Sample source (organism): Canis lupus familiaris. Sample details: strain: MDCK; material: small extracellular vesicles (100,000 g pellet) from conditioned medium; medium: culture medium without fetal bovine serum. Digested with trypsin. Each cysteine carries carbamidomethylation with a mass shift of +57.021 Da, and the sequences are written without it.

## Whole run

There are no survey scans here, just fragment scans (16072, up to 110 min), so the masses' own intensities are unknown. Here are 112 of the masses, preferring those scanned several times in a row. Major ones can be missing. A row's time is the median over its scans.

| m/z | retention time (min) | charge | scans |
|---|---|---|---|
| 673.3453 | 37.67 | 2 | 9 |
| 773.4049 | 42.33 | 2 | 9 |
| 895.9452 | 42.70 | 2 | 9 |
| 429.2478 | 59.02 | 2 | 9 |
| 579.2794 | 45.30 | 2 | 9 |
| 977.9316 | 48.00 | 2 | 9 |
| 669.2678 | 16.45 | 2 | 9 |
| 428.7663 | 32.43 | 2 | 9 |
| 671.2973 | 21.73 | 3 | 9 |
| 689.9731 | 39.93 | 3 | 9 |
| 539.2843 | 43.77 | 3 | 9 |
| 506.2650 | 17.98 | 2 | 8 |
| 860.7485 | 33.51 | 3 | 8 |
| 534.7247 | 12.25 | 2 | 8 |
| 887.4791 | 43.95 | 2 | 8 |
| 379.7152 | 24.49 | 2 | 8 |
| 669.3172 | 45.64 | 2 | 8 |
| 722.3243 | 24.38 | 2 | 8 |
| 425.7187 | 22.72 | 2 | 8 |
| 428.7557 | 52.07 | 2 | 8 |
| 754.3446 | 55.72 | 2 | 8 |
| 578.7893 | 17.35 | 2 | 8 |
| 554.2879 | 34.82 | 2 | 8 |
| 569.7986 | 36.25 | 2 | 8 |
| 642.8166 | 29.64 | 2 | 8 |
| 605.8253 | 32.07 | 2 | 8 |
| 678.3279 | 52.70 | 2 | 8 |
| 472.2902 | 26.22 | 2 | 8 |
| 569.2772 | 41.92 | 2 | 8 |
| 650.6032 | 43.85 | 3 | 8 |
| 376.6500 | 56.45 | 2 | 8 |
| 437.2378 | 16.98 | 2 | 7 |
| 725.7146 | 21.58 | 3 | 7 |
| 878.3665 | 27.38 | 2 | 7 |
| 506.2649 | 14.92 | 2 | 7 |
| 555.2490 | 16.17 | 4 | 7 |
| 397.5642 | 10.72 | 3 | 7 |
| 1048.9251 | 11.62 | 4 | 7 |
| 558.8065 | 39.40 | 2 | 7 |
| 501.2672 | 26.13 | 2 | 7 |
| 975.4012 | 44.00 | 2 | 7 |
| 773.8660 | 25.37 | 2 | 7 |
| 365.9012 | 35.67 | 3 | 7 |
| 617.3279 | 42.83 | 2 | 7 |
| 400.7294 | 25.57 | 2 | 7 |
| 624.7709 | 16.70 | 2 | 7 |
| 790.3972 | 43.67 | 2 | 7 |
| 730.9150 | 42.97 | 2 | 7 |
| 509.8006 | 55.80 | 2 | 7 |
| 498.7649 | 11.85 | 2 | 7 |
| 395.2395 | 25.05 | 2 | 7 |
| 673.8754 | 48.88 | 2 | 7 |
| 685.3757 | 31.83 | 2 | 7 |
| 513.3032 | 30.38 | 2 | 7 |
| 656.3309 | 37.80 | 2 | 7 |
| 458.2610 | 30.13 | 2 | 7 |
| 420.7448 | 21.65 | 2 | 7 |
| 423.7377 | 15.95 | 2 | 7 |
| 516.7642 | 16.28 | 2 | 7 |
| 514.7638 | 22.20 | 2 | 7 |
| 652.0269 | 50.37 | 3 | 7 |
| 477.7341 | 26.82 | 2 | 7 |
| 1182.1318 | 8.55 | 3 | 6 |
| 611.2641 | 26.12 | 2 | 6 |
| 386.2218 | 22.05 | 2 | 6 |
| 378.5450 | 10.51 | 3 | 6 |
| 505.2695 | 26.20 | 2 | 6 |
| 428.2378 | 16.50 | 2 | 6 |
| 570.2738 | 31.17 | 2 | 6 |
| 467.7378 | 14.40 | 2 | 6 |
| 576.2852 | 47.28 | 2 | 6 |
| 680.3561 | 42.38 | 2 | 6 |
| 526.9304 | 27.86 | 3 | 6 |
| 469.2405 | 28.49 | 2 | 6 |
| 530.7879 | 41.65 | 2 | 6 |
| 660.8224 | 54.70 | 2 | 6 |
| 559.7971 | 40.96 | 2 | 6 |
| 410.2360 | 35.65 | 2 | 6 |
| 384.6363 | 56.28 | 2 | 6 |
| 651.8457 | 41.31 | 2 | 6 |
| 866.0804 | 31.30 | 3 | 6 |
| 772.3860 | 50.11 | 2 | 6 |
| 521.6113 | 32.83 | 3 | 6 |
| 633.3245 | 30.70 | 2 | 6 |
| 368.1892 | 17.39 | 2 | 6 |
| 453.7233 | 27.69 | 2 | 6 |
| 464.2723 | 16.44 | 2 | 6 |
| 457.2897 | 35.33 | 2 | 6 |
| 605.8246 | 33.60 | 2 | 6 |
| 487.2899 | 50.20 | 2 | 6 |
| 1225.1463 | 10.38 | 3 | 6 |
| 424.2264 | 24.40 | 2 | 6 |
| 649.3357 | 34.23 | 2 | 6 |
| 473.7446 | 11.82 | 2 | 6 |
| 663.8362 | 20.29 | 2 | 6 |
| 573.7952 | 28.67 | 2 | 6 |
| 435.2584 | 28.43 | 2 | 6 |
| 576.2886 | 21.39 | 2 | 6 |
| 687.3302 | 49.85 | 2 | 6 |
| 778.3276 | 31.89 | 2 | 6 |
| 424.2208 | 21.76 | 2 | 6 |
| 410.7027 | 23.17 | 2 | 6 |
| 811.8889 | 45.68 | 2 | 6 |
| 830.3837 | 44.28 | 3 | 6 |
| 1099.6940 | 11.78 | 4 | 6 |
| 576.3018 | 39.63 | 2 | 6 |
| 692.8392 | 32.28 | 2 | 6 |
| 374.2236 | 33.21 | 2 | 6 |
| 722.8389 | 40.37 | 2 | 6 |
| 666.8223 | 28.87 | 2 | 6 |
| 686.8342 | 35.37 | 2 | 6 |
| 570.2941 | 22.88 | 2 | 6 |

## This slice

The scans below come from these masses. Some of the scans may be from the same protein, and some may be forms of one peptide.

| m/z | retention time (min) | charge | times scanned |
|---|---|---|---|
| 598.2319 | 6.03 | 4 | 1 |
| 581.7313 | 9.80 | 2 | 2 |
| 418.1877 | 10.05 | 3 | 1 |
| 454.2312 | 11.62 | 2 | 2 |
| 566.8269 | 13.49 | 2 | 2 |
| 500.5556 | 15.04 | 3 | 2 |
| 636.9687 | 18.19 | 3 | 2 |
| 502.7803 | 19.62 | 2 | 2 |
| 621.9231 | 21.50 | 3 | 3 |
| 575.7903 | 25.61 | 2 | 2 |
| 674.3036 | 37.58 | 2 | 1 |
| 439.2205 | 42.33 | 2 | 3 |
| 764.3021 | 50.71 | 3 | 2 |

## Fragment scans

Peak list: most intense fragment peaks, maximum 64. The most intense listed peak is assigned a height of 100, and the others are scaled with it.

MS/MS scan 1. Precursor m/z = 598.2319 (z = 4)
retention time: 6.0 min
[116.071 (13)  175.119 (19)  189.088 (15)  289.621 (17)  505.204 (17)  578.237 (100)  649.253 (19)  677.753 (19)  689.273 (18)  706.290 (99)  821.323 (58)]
Assigned peaks:
m/z 578.237: y4
m/z 706.290: y6
m/z 821.323: y7
m/z 649.253: b12²⁺
m/z 175.119: y1
m/z 677.753: b13²⁺
m/z 689.273: y6-NH3
m/z 505.204: b10²⁺
m/z 289.621: y4²⁺
m/z 189.088: b2
First choice: STGHGGHCTNCQGNTDGANCER - very likely

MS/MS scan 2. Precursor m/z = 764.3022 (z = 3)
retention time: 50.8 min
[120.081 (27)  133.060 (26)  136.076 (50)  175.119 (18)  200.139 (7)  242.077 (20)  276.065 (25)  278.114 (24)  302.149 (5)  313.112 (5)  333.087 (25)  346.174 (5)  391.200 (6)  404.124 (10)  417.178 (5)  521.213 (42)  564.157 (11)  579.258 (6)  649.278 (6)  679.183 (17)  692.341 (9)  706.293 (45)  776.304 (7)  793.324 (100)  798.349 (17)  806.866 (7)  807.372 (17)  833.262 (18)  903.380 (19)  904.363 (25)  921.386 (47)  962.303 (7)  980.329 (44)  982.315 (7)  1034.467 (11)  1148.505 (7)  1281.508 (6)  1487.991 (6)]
Assigned peaks:
m/z 793.324: y7
m/z 136.076: Imm-Y
m/z 921.386: y8
m/z 706.293: y6
m/z 980.329: b9
m/z 521.213: y4
m/z 120.081: Imm-F
m/z 276.065: b2
m/z 333.087: b3
m/z 904.363: y8-NH3
m/z 278.114: int. YN
m/z 903.380: y8-H2O
m/z 833.262: b8
m/z 175.119: y1
m/z 679.183: b6
m/z 798.349: y14-NH3²⁺
m/z 1034.467: y9
m/z 564.157: b5
m/z 404.124: b4
m/z 692.341: int. PGFYNL
m/z 962.303: b9-H2O
m/z 806.866: y14²⁺
m/z 776.304: y7-NH3
m/z 1148.505: y10
m/z 579.258: int. PGFYN
m/z 391.200: int. YNL
m/z 649.278: y5
m/z 417.178: int. DPGF
m/z 302.149: int. PGF
First choice: DCGACDPGFYNLQSGQGCER - near certain

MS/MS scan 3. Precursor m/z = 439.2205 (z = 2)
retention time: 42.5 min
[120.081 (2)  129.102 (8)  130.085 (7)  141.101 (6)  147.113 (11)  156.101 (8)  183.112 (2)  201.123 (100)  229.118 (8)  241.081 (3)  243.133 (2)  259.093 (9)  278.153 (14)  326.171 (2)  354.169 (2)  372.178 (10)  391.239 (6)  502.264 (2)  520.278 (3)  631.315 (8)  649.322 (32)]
Assigned peaks:
m/z 201.123: a2
m/z 649.322: y5
m/z 278.153: y2
m/z 147.113: y1
m/z 372.178: int. IEE
m/z 259.093: int. EE
m/z 229.118: b2
m/z 631.315: y5-H2O
m/z 129.102: y1-H2O
m/z 130.085: y1-NH3
m/z 391.239: y3
m/z 520.278: y4
m/z 241.081: int. EE-H2O
m/z 502.264: y4-H2O
m/z 243.133: int. IE
First choice: DIEEIMK - near certain

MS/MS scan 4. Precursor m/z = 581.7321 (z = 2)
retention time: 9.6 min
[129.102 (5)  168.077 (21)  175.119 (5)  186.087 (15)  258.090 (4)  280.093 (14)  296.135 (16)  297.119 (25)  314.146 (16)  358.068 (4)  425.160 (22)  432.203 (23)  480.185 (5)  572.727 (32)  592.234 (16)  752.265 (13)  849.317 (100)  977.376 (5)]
Assigned peaks:
m/z 849.317: y6
m/z 572.727: precursor-H2O²⁺
m/z 297.119: b3-NH3
m/z 432.203: y3
m/z 425.160: y6²⁺
m/z 168.077: b2-H2O
m/z 296.135: b3-H2O
m/z 314.146: b3
m/z 592.234: y4
m/z 186.087: b2
m/z 752.265: y5
m/z 977.376: y7
m/z 175.119: y1
m/z 258.090: int. PC
First choice: QGQPCCPCR - near certain

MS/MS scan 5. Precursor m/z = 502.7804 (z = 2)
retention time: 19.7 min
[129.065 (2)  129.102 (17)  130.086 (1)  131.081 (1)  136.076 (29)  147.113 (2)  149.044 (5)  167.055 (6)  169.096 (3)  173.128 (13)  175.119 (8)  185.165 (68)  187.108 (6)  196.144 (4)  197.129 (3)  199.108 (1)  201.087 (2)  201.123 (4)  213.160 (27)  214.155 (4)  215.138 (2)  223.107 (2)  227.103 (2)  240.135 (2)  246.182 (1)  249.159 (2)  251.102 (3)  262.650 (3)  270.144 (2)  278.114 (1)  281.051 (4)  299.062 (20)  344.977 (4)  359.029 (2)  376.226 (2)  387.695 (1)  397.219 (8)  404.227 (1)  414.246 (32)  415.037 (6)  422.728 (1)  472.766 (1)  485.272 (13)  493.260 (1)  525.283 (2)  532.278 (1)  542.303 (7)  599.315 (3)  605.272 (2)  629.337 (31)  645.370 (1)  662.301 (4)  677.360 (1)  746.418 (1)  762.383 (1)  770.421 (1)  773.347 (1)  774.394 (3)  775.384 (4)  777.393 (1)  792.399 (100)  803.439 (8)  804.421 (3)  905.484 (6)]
Assigned peaks:
m/z 792.399: y7
m/z 185.165: a2
m/z 414.246: y4
m/z 629.337: y6
m/z 136.076: Imm-Y
m/z 213.160: b2
m/z 175.119: y1
m/z 397.219: y4-NH3
m/z 542.303: y5
m/z 905.484: y8
m/z 169.096: int. PA
m/z 251.102: int. YS
m/z 774.394: y7-H2O
m/z 223.107: int. YS-CO
m/z 240.135: int. PAA
m/z 376.226: b3
m/z 525.283: y5-NH3
m/z 387.695: y7-H2O²⁺
First choice: VIYSQPAAR - near certain

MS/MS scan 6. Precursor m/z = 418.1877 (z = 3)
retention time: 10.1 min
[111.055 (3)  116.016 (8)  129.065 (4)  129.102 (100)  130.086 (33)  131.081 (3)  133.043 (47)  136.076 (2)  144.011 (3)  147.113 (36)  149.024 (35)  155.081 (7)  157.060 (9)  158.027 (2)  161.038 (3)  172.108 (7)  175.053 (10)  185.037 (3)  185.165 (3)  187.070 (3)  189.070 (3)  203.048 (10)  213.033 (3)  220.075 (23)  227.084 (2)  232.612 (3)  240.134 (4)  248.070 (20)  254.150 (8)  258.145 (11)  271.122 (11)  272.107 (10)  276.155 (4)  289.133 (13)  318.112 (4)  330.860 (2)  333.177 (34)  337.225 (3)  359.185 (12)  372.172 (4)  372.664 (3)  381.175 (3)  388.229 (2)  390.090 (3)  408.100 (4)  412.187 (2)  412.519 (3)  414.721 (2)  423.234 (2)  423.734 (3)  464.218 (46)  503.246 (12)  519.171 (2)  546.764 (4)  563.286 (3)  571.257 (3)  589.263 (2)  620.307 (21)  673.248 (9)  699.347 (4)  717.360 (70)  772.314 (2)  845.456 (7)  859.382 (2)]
Assigned peaks:
m/z 129.102: y1-H2O
m/z 717.360: y7
m/z 133.043: a1
m/z 464.218: y4
m/z 147.113: y1
m/z 333.177: y3
m/z 130.086: y1-NH3
m/z 220.075: a2
m/z 620.307: y6
m/z 248.070: b2
m/z 289.133: int. CK
m/z 503.246: y9²⁺
m/z 359.185: y7²⁺
m/z 258.145: y2-H2O
m/z 673.248: b6-NH3
m/z 254.150: int. PGV
m/z 155.081: int. PG
m/z 845.456: y8
m/z 699.347: y7-H2O
m/z 318.112: int. MGE
m/z 408.100: b3
m/z 546.764: y10²⁺
m/z 276.155: y2
m/z 390.090: b3-H2O
m/z 563.286: y5
m/z 232.612: y4²⁺
m/z 189.070: int. MG
m/z 412.519: precursor-H2O³⁺ isotope
m/z 187.070: int. GE
m/z 571.257: int. PGVMGE
m/z 414.721: y8-NH3²⁺
m/z 772.314: b7-NH3
m/z 519.171: b4-NH3
m/z 423.234: y8²⁺
m/z 412.187: precursor-H2O³⁺
First choice: CSCKPGVMGEK - near certain

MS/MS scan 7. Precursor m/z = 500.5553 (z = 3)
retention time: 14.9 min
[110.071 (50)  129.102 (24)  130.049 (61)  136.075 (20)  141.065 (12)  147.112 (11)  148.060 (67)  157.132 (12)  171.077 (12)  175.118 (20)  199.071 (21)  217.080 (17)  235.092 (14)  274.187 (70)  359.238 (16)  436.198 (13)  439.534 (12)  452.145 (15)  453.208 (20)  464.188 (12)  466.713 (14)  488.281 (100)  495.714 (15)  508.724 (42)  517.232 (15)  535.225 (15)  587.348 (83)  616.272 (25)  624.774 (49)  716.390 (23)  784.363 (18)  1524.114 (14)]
Assigned peaks: no assignments
First choice: none found

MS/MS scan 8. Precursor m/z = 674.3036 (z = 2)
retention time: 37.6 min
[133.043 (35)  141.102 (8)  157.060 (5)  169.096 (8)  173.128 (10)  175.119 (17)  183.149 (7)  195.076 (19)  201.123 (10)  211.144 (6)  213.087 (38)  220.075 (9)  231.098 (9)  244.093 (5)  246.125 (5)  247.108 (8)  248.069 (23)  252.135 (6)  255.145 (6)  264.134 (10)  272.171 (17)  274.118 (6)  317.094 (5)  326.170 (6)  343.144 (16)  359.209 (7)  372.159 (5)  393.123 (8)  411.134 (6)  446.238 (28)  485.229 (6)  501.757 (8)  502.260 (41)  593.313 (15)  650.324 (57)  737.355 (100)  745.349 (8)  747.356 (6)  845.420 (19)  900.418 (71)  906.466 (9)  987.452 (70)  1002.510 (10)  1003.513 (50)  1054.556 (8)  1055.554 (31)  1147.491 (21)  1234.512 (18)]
Assigned peaks:
m/z 737.355: y7
m/z 900.418: y8
m/z 987.452: y9
m/z 650.324: y6
m/z 133.043: Imm-C(cam)
m/z 446.238: y4
m/z 248.069: int. SC
m/z 1147.491: y10
m/z 1234.512: y11
m/z 272.171: y2
m/z 175.119: y1
m/z 343.144: b3-H2O
m/z 173.128: a2
m/z 201.123: b2
m/z 220.075: int. SC-CO
m/z 393.123: int. CSY-H2O
m/z 255.145: y2-NH3
m/z 485.229: y9-H2O²⁺
m/z 411.134: int. CSY
First choice: LSCSYSGFSSPR - near certain

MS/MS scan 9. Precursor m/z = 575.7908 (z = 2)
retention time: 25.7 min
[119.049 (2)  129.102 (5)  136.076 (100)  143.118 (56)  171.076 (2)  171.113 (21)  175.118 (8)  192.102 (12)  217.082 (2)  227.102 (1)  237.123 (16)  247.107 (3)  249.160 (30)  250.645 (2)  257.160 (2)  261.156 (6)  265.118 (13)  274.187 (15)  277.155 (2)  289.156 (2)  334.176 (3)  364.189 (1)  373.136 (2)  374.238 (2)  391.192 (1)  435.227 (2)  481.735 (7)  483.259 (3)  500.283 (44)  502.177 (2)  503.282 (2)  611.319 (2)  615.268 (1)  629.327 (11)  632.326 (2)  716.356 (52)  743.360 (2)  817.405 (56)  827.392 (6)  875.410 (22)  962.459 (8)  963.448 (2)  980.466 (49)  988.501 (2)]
Assigned peaks:
m/z 136.076: Imm-Y
m/z 817.405: y7
m/z 143.118: a2
m/z 716.356: y6
m/z 980.466: y8
m/z 500.283: y4
m/z 171.113: b2
m/z 237.123: int. YT-CO
m/z 274.187: y2
m/z 265.118: int. YT
m/z 629.327: y5
m/z 962.459: y8-H2O
m/z 175.118: y1
m/z 481.735: y8-H2O²⁺
m/z 247.107: int. YT-H2O
m/z 334.176: b3
m/z 483.259: y4-NH3
m/z 217.082: int. SE
m/z 435.227: b4
m/z 611.319: y5-H2O
m/z 257.160: y2-NH3
m/z 963.448: y8-NH3
m/z 227.102: int. EP
m/z 364.189: int. VYT
First choice: AVYTSEPEVR - near certain

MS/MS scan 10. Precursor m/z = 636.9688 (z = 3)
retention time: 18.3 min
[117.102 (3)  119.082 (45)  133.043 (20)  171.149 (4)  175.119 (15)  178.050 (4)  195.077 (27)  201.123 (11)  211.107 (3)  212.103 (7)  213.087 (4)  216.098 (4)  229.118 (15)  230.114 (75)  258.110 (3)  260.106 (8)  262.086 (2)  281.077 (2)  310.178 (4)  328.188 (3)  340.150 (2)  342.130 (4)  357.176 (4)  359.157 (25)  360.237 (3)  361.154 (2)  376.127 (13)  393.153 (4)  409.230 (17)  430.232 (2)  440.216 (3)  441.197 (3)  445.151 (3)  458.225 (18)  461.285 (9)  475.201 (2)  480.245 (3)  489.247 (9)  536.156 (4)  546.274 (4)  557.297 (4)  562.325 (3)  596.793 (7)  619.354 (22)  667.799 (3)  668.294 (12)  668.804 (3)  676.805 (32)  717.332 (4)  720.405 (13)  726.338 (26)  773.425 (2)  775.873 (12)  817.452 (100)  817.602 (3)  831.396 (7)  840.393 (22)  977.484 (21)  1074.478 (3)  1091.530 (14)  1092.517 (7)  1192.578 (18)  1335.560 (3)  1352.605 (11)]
Assigned peaks:
m/z 817.452: y8
m/z 230.114: b2
m/z 676.805: y12²⁺
m/z 726.338: y13²⁺
m/z 359.157: b3
m/z 840.393: y15²⁺
m/z 619.354: y6
m/z 977.484: y9
m/z 133.043: Imm-C(cam)
m/z 1192.578: y11
m/z 458.225: b4
m/z 409.230: y8²⁺
m/z 229.118: int. EV
m/z 175.119: y1
m/z 1091.530: y10
m/z 720.405: y7
m/z 376.127: int. CTN
m/z 775.873: y14²⁺
m/z 668.294: y12-NH3²⁺
m/z 201.123: int. EV-CO
m/z 1352.605: y12
m/z 461.285: y4
m/z 489.247: y9²⁺
m/z 260.106: int. VC
m/z 596.793: y11²⁺
m/z 212.103: b2-H2O
m/z 831.396: y15-H2O²⁺
m/z 342.130: b3-NH3
m/z 310.178: y6²⁺
m/z 717.332: b6
m/z 216.098: int. TN
m/z 536.156: int. CTNC
m/z 557.297: b5
m/z 213.087: b2-NH3
m/z 546.274: y10²⁺
m/z 357.176: int. QEV
m/z 211.107: int. EV-H2O
m/z 562.325: y5
m/z 360.237: y3
m/z 440.216: b4-H2O
m/z 258.110: int. QE
m/z 441.197: b4-NH3
m/z 328.188: int. EVV
m/z 480.245: y9-H2O²⁺
m/z 667.799: y12-H2O²⁺
m/z 262.086: int. CT
m/z 430.232: a4
m/z 475.201: int. VCTN
m/z 361.154: int. VCT
First choice: TQEVVCTNCPTGTTGKR - near certain

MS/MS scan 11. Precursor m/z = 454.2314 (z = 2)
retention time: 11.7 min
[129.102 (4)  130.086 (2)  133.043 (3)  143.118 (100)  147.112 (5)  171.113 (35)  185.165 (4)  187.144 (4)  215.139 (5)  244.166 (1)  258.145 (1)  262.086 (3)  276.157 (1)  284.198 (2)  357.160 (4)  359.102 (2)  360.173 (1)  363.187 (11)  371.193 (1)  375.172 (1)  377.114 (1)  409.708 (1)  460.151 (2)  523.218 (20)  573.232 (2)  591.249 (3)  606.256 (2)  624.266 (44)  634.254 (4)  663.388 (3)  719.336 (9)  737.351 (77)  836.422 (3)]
Assigned peaks:
m/z 143.118: a2
m/z 737.351: y6
m/z 624.266: y5
m/z 171.113: b2
m/z 523.218: y4
m/z 363.187: y3
m/z 719.336: y6-H2O
m/z 147.112: y1
m/z 215.139: int. LT
m/z 187.144: int. LT-CO
m/z 129.102: y1-H2O
m/z 357.160: int. LTC-H2O
m/z 836.422: y7
m/z 262.086: int. TC
m/z 133.043: Imm-C(cam)
m/z 284.198: b3
m/z 606.256: y5-H2O
m/z 130.086: y1-NH3
m/z 359.102: int. CSE-H2O
m/z 276.157: y2
m/z 377.114: int. CSE
m/z 258.145: y2-H2O
m/z 409.708: y7-H2O²⁺
m/z 360.173: y6-H2O²⁺
m/z 375.172: int. LTC
First choice: AVLTCSEK - near certain

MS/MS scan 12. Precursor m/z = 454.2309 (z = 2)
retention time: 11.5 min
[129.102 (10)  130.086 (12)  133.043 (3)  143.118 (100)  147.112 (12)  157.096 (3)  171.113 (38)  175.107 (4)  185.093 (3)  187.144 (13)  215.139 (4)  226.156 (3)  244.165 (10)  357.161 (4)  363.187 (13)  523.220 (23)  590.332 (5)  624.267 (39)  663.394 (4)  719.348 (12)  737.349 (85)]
The same precursor as scan 11 and at about the same time. Shared peaks include that scan's b2, y1, y3, y4, y5 and y6.
Assigned peaks:
m/z 143.118: a2
m/z 737.349: y6
m/z 624.267: y5
m/z 171.113: b2
m/z 523.220: y4
m/z 187.144: int. LT-CO
m/z 363.187: y3
m/z 719.348: y6-H2O
m/z 130.086: y1-NH3
m/z 147.112: y1
m/z 129.102: y1-H2O
m/z 215.139: int. LT
m/z 133.043: Imm-C(cam)
First choice: AVLTCSEK - near certain

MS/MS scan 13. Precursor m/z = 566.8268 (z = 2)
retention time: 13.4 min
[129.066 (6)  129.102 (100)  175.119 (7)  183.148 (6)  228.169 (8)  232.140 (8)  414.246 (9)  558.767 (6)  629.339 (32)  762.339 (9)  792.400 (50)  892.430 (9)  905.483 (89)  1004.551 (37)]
Relative to scan 5, this peptide measures about 128.09 Da heavier. Shared peaks include that scan's y1, y4, y6, y7 and y8.
Assigned peaks:
m/z 905.483: y8
m/z 792.400: y7
m/z 1004.551: y9
m/z 629.339: y6
m/z 414.246: y4
m/z 228.169: b2
m/z 175.119: y1
First choice: KVIYSQPAAR - near certain

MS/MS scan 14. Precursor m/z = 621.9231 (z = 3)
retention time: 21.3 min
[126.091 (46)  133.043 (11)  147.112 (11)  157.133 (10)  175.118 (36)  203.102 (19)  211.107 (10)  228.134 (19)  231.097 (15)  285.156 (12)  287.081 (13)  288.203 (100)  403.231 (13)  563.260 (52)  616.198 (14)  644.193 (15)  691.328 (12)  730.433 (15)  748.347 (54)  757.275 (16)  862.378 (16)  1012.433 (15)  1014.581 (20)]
Assigned peaks:
m/z 288.203: y2
m/z 748.347: y6
m/z 563.260: y4
m/z 175.118: y1
m/z 862.378: y7
m/z 757.275: b6
m/z 644.193: b5
m/z 616.198: a5
m/z 287.081: b4²⁺
m/z 403.231: y3
m/z 691.328: y5
m/z 133.043: a1
First choice: CDCHALGSTNGQCDIR - near certain

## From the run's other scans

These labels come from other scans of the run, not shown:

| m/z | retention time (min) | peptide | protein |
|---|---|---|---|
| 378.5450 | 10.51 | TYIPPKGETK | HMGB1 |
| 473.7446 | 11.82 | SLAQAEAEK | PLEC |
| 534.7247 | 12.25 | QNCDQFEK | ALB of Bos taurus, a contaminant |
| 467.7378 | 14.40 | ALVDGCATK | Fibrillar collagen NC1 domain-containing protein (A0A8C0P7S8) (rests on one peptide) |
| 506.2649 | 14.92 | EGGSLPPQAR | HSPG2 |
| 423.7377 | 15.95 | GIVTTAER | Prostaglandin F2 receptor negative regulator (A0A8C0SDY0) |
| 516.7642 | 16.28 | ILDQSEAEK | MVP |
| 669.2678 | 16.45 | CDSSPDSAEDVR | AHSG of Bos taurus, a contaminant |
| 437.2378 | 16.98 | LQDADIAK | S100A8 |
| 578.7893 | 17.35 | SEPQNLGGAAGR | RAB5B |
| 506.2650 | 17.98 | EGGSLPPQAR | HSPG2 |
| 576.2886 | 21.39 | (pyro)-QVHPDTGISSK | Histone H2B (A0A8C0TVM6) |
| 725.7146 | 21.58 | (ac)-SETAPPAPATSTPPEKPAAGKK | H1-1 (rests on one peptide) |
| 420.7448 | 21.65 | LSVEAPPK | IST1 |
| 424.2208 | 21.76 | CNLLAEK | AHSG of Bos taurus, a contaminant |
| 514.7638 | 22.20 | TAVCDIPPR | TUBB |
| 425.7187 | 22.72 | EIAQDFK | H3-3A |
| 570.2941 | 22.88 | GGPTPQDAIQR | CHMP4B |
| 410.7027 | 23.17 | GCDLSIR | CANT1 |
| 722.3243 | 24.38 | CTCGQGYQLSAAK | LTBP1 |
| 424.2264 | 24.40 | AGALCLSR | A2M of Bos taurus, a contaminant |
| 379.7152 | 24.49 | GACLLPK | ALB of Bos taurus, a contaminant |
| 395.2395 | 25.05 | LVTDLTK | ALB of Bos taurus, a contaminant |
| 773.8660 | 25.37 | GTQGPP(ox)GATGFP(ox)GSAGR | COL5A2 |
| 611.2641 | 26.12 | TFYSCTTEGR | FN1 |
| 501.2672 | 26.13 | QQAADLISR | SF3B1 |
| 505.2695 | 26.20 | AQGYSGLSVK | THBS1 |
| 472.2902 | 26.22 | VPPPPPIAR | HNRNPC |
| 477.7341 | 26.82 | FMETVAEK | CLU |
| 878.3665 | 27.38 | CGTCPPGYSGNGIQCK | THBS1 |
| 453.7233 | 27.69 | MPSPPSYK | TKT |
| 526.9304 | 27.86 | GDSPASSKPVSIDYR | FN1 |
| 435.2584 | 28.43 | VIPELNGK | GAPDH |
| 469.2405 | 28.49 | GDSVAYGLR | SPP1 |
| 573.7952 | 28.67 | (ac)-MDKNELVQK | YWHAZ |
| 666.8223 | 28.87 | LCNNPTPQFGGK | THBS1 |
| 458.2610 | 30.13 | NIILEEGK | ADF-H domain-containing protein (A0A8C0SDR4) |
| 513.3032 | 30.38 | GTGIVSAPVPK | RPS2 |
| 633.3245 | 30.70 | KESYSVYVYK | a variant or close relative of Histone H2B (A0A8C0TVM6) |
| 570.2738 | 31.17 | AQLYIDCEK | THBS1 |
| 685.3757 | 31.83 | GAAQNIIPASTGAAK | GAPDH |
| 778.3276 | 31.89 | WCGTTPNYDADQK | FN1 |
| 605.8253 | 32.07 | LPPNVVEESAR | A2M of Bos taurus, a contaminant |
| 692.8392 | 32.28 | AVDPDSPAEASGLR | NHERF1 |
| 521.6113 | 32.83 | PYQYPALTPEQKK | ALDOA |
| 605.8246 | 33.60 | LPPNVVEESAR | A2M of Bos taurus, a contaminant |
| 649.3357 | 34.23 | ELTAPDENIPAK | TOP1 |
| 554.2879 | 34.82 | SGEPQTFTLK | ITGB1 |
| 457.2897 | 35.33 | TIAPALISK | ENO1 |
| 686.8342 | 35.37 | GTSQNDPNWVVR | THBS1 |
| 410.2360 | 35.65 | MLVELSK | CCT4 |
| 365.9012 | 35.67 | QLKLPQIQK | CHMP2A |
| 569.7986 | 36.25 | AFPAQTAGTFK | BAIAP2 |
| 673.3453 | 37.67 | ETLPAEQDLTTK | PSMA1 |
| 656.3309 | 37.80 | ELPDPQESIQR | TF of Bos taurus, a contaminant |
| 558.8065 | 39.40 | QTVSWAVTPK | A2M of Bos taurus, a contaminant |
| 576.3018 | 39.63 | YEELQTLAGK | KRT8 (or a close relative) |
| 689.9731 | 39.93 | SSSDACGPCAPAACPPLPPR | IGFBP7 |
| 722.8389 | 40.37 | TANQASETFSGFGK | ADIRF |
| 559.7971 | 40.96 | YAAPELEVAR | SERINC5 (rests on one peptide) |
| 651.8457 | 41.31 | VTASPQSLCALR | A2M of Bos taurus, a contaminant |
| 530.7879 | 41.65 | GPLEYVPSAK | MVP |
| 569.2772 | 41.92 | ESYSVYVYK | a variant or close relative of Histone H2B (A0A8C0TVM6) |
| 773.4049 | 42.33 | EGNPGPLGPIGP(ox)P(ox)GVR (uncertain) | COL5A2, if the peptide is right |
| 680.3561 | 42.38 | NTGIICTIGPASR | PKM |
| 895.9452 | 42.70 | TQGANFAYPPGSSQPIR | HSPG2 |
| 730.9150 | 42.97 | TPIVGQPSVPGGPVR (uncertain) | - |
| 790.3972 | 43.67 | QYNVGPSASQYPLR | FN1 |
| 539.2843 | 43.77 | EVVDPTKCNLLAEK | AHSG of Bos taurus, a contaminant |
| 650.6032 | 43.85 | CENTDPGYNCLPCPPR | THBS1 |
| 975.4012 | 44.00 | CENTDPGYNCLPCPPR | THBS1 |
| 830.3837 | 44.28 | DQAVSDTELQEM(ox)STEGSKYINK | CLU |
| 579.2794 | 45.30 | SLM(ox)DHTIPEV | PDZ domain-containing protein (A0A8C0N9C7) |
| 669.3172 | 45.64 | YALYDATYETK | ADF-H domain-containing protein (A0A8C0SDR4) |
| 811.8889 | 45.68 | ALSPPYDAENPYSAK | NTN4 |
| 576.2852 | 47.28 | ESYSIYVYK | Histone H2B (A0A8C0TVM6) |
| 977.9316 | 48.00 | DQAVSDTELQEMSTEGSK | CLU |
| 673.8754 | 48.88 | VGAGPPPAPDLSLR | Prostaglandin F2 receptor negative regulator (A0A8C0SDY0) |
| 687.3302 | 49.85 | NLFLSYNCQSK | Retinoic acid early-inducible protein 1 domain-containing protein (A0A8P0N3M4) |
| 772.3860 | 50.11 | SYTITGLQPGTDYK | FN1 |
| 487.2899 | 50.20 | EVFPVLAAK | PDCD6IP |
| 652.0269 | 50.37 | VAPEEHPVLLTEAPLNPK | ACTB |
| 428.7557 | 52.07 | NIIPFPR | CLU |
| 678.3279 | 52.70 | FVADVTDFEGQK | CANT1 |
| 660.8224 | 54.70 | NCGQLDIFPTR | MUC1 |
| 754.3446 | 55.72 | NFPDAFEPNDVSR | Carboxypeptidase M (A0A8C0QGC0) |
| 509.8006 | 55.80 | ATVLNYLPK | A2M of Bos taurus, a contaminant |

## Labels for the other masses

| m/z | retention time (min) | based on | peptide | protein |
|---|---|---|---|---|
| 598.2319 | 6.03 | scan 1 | STGHGGHCTNCQGNTDGANCER | LAMC1 |
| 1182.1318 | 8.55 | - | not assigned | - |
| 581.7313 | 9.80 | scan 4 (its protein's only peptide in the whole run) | QGQPCCPCR | Endogenous retrovirus group V member 2 Env polyprotein-like (A0A8I3NJZ0) (rests on one peptide) |
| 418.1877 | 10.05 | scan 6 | CSCKPGVMGEK | LAMC1 |
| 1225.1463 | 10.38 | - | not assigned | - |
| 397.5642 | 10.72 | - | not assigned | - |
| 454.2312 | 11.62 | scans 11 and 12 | AVLTCSEK | F11R |
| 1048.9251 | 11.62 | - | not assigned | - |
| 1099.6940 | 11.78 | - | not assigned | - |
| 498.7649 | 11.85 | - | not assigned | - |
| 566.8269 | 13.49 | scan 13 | KVIYSQPAAR | F11R |
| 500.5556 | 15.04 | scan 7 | not assigned | - |
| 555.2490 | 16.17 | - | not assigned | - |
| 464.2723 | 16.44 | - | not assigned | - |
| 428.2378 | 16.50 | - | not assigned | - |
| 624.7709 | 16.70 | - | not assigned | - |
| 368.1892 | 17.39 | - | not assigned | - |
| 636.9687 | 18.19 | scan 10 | TQEVVCTNCPTGTTGKR | LAMC1 |
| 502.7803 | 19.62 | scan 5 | VIYSQPAAR | F11R |
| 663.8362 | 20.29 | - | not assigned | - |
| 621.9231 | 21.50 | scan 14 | CDCHALGSTNGQCDIR | LAMC1 |
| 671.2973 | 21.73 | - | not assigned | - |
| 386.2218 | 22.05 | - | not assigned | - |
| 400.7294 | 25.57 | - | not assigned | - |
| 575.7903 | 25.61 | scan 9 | AVYTSEPEVR | F11R |
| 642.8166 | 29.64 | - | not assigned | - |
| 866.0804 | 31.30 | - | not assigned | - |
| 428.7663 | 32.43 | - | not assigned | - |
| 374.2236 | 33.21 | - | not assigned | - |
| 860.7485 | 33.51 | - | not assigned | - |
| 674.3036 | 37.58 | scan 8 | LSCSYSGFSSPR | F11R |
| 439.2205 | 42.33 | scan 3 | DIEEIMK | LAMC1 |
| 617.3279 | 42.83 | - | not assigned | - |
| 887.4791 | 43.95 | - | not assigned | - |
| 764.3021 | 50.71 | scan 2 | DCGACDPGFYNLQSGQGCER | LAMC1 |
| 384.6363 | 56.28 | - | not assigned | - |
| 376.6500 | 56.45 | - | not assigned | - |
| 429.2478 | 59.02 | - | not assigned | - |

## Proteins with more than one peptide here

- Scans 1, 2, 3, 6, 10 and 14: 6 peptides of Laminin subunit gamma-1 (LAMC1, A0A8C0M627). These scans cover residues 359-380, 415-425, 786-802, 914-949 and 1577-1583 of its 1608 residues.
- Scans 5, 8, 9, 11, 12 and 13: 5 peptides of Junctional adhesion molecule A (F11R, A0A8I3Q8L7). These scans cover residues 128-137, 146-157, 247-254 and 375-384 of its 397 residues.